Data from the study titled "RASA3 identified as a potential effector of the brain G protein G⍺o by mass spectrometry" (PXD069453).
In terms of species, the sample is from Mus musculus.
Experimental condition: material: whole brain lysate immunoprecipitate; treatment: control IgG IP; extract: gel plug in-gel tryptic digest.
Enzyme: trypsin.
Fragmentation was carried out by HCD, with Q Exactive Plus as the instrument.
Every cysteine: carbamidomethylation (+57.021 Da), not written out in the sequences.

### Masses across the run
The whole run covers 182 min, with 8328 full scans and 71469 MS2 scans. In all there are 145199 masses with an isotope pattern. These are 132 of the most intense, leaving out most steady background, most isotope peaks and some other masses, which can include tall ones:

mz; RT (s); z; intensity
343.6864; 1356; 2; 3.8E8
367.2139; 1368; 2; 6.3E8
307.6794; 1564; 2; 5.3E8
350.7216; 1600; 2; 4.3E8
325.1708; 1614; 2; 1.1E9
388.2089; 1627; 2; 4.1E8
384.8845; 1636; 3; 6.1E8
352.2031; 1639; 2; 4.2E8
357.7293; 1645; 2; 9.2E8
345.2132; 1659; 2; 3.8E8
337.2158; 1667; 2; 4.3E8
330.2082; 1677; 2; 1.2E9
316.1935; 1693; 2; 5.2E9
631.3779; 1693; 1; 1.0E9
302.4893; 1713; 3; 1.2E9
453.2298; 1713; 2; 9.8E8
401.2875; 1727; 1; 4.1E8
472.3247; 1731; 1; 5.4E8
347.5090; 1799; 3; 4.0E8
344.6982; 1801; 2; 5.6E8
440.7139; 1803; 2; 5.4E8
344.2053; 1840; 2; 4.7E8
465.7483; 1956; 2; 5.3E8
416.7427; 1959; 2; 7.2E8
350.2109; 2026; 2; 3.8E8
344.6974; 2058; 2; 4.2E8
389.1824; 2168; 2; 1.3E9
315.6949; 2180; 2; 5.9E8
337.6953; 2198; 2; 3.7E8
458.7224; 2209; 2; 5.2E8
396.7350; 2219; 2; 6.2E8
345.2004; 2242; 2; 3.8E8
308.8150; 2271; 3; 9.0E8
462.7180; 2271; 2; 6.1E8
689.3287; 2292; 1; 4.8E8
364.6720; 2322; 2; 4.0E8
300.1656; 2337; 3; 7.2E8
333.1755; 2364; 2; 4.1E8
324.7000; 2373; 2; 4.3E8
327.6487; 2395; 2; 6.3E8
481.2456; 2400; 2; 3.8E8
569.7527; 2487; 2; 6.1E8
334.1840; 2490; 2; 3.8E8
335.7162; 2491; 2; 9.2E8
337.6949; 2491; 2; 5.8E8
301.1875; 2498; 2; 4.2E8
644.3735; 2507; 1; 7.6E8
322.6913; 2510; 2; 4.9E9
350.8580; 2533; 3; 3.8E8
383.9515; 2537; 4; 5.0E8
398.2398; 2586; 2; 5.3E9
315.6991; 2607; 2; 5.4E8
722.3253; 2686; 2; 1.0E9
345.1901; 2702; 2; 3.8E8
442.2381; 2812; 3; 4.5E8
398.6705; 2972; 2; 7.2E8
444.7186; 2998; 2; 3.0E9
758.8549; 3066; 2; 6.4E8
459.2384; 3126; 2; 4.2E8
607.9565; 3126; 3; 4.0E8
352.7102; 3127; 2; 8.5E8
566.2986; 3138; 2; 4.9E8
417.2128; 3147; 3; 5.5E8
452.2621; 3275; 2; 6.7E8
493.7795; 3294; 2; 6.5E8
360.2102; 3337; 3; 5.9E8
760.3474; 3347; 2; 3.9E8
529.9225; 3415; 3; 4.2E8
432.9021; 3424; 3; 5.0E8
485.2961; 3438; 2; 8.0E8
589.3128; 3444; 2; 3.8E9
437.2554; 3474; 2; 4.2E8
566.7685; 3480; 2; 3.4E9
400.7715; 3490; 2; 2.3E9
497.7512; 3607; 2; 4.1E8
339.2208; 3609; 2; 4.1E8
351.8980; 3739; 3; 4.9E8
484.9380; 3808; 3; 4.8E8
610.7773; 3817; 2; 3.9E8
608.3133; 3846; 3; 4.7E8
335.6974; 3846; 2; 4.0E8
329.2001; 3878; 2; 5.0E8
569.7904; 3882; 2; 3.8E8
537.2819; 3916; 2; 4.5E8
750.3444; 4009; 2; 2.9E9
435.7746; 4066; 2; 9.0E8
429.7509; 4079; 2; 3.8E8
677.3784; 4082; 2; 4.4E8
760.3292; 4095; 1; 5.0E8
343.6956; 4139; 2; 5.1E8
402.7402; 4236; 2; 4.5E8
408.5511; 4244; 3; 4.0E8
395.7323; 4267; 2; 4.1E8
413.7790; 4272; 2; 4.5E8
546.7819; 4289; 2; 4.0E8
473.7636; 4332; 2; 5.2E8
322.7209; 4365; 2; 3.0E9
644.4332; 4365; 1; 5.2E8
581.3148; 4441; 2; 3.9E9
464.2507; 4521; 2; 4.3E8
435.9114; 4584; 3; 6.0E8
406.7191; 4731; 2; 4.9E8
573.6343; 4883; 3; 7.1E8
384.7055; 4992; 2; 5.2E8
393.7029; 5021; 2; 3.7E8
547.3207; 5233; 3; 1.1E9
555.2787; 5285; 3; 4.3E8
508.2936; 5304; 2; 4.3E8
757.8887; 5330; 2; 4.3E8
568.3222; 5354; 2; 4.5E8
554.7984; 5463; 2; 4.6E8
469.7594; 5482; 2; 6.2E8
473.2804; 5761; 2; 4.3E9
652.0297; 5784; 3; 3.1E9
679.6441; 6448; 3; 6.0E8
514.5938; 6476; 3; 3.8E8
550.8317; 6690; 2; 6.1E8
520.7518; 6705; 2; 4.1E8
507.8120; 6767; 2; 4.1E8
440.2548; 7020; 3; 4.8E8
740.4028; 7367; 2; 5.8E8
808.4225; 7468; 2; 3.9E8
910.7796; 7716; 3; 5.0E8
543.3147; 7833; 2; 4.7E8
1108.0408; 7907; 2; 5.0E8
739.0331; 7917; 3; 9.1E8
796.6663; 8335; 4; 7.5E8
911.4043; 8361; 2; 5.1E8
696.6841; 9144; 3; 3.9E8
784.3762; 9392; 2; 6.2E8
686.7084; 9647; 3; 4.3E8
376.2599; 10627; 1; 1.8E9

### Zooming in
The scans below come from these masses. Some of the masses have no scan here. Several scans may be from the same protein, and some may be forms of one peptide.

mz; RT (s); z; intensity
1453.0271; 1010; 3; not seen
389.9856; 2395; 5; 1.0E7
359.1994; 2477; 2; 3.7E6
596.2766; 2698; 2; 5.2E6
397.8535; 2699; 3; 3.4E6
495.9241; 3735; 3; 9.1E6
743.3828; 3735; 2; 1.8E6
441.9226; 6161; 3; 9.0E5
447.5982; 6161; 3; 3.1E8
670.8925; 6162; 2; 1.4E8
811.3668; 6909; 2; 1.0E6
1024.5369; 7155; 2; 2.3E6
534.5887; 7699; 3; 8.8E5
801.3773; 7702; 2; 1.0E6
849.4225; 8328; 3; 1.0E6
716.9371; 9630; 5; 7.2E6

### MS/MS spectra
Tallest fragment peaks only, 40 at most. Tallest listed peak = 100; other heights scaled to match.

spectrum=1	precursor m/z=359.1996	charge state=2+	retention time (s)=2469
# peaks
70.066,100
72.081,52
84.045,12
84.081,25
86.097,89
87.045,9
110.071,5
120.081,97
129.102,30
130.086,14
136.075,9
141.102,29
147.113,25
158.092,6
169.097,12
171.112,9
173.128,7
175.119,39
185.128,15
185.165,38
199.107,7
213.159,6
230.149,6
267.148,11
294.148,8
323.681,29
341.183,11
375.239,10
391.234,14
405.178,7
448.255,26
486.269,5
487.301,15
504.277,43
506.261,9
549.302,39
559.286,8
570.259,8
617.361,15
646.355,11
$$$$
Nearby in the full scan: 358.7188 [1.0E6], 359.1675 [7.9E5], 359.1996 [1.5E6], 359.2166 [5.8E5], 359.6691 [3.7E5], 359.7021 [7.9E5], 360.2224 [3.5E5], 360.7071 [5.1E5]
First choice: APTGPFK
Match confidence: firm, 99%
Explained peaks: y1 = 147.113; y3 = 391.234; y4 = 448.255; y5 = 549.302; y6 = 646.355; y6++ = 323.681; b2 = 169.097; y1-H2O = 129.102; y1-NH3 = 130.086; a2 = 141.102; internal PT-CO = 171.112; internal PT = 199.107; immonium P = 70.066; immonium K-NH3 = 84.081; immonium F = 120.081

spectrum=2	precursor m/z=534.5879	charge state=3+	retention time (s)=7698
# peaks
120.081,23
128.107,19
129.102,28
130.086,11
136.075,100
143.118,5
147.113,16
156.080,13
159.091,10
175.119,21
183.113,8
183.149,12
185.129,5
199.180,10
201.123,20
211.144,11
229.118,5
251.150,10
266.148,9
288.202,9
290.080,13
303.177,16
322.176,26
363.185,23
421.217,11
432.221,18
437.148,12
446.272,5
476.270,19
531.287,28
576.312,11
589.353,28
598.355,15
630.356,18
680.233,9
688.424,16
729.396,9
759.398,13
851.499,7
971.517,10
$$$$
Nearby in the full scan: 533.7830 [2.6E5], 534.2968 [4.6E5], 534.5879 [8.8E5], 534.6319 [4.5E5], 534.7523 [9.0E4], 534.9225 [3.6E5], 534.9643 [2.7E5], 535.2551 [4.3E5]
First choice: CEFQDAYVLLSEK
Match confidence: firm, 99%
Explained peaks: y1 = 147.113; y3 = 363.185; y4 = 476.270; y5 = 589.353; y6 = 688.424; b2 = 290.080; b3 = 437.148; b5 = 680.233; y1-H2O = 129.102; y1-NH3 = 130.086; internal LS-H2O = 183.113; internal LS = 201.123; immonium F = 120.081; immonium Y = 136.075
Probable second peptide in the scan: KILNEMLEVVEQR (3+, m/z 534.30): y1 = 175.119; y2 = 303.177; y3 = 432.221; y4 = 531.287; b5 = 598.355; y5 = 630.356; b6 = 729.396; y6 = 759.398; b8 = 971.517

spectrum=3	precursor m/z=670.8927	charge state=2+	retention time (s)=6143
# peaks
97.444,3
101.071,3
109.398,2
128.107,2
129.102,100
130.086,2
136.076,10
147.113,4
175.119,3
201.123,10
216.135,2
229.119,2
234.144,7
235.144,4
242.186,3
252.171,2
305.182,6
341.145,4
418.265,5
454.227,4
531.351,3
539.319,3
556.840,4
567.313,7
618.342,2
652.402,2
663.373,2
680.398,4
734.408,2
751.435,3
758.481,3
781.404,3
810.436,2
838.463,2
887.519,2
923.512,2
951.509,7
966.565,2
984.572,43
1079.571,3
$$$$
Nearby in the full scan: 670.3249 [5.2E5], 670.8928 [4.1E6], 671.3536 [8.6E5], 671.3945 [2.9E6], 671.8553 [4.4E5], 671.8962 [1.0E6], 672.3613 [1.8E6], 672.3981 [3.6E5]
First choice: DLKPENLLLASK
Match confidence: firm, 99%
Explained peaks: y1 = 147.113; y2 = 234.144; y3 = 305.182; y4 = 418.265; y5 = 531.351; y7 = 758.481; y8 = 887.519; y9 = 984.572; y10++ = 556.840; b2 = 229.119; b7 = 810.436; b8 = 923.512; y1-H2O = 129.102; y1-NH3 = 130.086; y2-H2O = 216.135; y9-H2O = 966.565; a2 = 201.123; internal PEN = 341.145; internal PENL = 454.227; internal PENLL = 567.313; internal PENLLL = 680.398

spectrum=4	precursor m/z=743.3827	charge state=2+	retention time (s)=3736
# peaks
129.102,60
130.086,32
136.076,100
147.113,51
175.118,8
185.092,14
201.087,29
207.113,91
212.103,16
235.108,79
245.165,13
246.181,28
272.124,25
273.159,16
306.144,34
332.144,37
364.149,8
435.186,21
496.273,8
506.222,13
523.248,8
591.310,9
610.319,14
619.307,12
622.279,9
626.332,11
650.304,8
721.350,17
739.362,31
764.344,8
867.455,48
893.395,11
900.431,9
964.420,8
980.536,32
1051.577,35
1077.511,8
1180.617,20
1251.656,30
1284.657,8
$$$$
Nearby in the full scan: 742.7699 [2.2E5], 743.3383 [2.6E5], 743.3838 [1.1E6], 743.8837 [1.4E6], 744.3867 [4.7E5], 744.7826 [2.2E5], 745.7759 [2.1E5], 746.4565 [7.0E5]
First choice: AYAEALKENSYVK
Match confidence: firm, 99%
Explained peaks: y1 = 147.113; y2 = 246.181; y4 = 496.273; y5 = 610.319; y6 = 739.362; y7 = 867.455; y8 = 980.536; y9 = 1051.577; y10 = 1180.617; y11 = 1251.656; y11++ = 626.332; b2 = 235.108; b3 = 306.144; b4 = 435.186; b5 = 506.222; b6 = 619.307; b10 = 1077.511; y1-H2O = 129.102; y1-NH3 = 130.086; y6-H2O = 721.350; a2 = 207.113; a6 = 591.310; internal AE = 201.087; internal AEA = 272.124; internal YAE = 364.149; immonium Y = 136.076

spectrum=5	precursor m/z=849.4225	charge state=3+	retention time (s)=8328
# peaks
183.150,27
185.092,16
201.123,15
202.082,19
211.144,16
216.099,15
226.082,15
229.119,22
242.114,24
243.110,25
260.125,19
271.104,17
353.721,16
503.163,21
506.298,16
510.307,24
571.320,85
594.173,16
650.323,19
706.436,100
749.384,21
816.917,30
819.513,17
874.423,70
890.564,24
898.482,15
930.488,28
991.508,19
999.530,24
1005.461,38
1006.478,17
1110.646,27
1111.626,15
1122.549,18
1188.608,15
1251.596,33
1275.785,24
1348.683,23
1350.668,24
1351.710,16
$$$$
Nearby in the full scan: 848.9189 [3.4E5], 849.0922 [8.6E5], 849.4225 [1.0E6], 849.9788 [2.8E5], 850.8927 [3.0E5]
First choice: IDN[Deamidated]QSQPLGNKVEMEIVNM[Oxidation]LEK
Match confidence: tentative, 45%
Next best: IDNQSQPLGNKVEMEIVNM[Oxidation]LEK isolated at M+1, speculative, 15%; IDNQ[Deamidated]SQPLGNKVEMEIVNM[Oxidation]LEK, speculative, 15%; IDNQSQ[Deamidated]PLGNKVEMEIVNM[Oxidation]LEK, speculative, 10%
The 1 Da shift has two readings: isotope or deamidation.
Explained peaks (best match): y5 = 650.323; y6 = 749.384; y8 = 991.508; y9 = 1122.549; y10 = 1251.596; y11 = 1350.668; y16++ = 930.488; b2 = 229.119; y4-NH3++ = 260.125; y14-NH3++ = 816.917; y16-CH4SO++ = 898.482; a2 = 201.123; internal PLGNK = 510.307

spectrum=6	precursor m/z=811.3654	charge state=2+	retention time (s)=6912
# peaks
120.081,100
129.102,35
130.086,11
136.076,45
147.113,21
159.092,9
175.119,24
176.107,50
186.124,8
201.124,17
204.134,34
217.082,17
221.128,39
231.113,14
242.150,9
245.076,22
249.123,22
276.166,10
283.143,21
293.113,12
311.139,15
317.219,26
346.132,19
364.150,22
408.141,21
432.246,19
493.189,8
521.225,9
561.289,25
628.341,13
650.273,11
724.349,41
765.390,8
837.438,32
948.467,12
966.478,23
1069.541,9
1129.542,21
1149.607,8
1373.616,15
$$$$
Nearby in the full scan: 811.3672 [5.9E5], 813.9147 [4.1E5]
First choice: FTDEYQ[Deamidated]LYEDIGK
Match confidence: firm, 99%
Explained peaks: y1 = 147.113; y2 = 204.134; y3 = 317.219; y4 = 432.246; y5 = 561.289; y6 = 724.349; y7 = 837.438; y8 = 966.478; y9 = 1129.542; y11 = 1373.616; b2 = 249.123; b3 = 364.150; b4 = 493.189; y1-H2O = 129.102; y1-NH3 = 130.086; y2-H2O = 186.124; y8-H2O = 948.467; b2-H2O = 231.113; a2 = 221.128; internal TD = 217.082; internal DE = 245.076; internal EY = 293.113; internal DEY = 408.141; internal LYED = 521.225; immonium F = 120.081; immonium Y = 136.076

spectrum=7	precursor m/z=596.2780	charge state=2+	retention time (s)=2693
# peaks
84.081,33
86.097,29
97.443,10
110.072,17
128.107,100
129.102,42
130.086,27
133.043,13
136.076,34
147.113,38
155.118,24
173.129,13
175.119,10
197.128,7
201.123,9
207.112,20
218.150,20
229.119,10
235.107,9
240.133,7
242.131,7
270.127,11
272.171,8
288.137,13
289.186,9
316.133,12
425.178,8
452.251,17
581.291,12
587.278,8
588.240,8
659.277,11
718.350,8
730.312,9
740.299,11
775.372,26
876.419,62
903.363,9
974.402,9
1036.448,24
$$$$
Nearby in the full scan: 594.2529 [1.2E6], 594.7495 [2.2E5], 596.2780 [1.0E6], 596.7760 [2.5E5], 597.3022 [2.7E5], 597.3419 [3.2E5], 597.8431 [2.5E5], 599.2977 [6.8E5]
First choice: [Acetyl]-LCTGHEYAAK
Match confidence: good, 90%
Explained peaks: y1 = 147.113; y2 = 218.150; y3 = 289.186; y4 = 452.251; y5 = 581.291; y6 = 718.350; y7 = 775.372; y8 = 876.419; y9 = 1036.448; b2 = 316.133; b6 = 740.299; b7 = 903.363; b8 = 974.402; y1-H2O = 129.102; y1-NH3 = 130.086; y2-NH3 = 201.123; a1 = 128.107; a2 = 288.137; internal YA-CO = 207.112; internal YA = 235.107; internal TGHE = 425.178; immonium K-NH3 = 84.081; immonium L/I = 86.097; immonium H = 110.072; immonium C(cam) = 133.043; immonium Y = 136.076

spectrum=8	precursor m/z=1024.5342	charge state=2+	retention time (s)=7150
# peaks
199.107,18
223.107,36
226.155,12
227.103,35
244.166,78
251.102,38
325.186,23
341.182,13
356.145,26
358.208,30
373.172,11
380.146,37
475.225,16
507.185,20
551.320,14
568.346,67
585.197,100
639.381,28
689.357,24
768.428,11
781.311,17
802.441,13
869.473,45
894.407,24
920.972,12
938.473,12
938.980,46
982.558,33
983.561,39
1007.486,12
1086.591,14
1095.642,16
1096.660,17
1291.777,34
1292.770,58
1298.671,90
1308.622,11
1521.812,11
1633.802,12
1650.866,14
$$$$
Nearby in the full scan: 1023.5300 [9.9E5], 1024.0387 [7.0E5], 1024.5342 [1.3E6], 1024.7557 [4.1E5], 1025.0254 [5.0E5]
First choice: no peptide assigned

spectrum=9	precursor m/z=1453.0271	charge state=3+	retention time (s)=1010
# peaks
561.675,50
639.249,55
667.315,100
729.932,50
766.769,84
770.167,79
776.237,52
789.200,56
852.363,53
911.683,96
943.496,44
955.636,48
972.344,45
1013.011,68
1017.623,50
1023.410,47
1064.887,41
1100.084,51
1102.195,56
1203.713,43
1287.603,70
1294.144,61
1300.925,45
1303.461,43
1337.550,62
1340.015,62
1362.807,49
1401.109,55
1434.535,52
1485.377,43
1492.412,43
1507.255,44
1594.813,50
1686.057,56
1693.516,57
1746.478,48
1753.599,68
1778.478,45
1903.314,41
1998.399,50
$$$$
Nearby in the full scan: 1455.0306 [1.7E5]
First choice: no confident match

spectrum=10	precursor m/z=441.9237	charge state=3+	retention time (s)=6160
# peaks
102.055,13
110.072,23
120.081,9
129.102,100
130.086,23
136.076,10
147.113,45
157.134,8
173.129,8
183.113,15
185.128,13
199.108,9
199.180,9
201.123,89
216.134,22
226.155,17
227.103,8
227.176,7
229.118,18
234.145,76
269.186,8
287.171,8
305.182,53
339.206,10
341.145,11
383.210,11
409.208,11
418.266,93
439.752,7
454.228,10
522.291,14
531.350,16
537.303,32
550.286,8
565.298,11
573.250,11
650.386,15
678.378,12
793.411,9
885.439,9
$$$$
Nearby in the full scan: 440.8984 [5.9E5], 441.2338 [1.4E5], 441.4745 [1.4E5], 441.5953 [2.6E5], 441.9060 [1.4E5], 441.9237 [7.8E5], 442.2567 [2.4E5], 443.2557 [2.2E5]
Against scan 3, the neutral mass is about 17.02 Da lighter. Shared peaks include that scan's b2, y1, y2, y3, y4 and y5. Moved by the same mass: that scan's b7 to 793.411.
First choice: DLKPEN[Ammonia-loss]LLLASK
Match confidence: fair, 70%
Explained peaks: y1 = 147.113; y2 = 234.145; y3 = 305.182; y4 = 418.266; y5 = 531.350; b2 = 229.118; b7 = 793.411; y1-H2O = 129.102; y1-NH3 = 130.086; y2-H2O = 216.134; y3-H2O = 287.171; b3-H2O = 339.206; b5-H2O = 565.298; b10-NH3++ = 537.303; a2 = 201.123; internal LA-CO = 157.134; internal LA = 185.128; internal PE-CO = 199.108; internal LL-CO = 199.180; internal KP = 226.155; internal PE = 227.103; internal LL = 227.176; internal PEN[Ammonia-loss]LL = 550.286; immonium E = 102.055

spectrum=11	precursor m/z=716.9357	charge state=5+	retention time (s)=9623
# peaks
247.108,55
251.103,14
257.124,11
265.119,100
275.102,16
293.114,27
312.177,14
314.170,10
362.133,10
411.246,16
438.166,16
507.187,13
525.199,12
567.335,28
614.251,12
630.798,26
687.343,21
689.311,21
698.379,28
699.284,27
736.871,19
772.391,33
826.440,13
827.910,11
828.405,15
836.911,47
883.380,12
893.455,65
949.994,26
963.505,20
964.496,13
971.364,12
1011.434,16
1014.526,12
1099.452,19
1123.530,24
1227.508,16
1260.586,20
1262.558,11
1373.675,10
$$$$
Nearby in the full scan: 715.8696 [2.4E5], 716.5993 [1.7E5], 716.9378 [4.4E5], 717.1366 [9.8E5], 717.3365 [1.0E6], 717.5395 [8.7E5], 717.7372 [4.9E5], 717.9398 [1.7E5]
First choice: EYYSEADASHCIQQILEAVLHCHQMGVVHR
Match confidence: firm, 99%
Explained peaks: y2 = 312.177; y3 = 411.246; y5 = 567.335; y6 = 698.379; y7 = 826.440; y8 = 963.505; y9 = 1123.530; y10 = 1260.586; y10++ = 630.798; y11 = 1373.675; y11++ = 687.343; y12++ = 736.871; y13++ = 772.391; y14++ = 836.911; y15++ = 893.455; y16++ = 949.994; b2 = 293.114; y14-H2O++ = 827.910; y14-NH3++ = 828.405; b2-H2O = 275.102; b3-H2O = 438.166; b4-H2O = 525.199; a2 = 265.119; internal YS = 251.103; internal QQ = 257.124; internal LEA = 314.170

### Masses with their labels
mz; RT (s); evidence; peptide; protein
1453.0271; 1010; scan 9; unknown; -
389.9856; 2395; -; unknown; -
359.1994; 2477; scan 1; APTGPFK; Tmod1
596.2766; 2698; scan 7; [Acetyl]-LCTGHEYAAK; Camk2b
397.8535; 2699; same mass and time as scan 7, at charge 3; [Acetyl]-LCTGHEYAAK; Camk2b
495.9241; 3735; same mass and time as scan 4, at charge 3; AYAEALKENSYVK; Tmod1
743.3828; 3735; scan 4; AYAEALKENSYVK; Tmod1
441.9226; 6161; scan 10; DLKPEN[Ammonia-loss]LLLASK (uncertain); Camk2b (or a close relative), if the peptide is right
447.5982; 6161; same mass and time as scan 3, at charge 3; DLKPENLLLASK; Camk2b (or a close relative)
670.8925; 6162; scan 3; DLKPENLLLASK; Camk2b (or a close relative)
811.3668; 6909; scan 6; FTDEYQ[Deamidated]LYEDIGK; Camk2b
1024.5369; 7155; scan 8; unknown; -
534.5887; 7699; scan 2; CEFQDAYVLLSEK; Hspd1
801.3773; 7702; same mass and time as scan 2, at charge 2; CEFQDAYVLLSEK; Hspd1
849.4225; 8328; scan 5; IDN[Deamidated]QSQPLGNKVEMEIVNM[Oxidation]LEK (uncertain); Tmod1
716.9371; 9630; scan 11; EYYSEADASHCIQQILEAVLHCHQMGVVHR; Camk2b (or a close relative)

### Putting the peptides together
- Scans 1, 4 and 5: 3 peptides of Tropomodulin-1 (Tmod1, P49813). These scans cover residues 57-63, 215-227 and 287-308 of its 359 residues.
- Scans 3, 6, 7 and 11: 4 peptides of Calcium/calmodulin-dependent protein kinase type II subunit beta (Camk2b, P28652). These scans cover residues 10-22, 34-43 and 106-147 of its 542 residues. 2 of the peptides could also come from a close relative. Scan 10 may belong here too.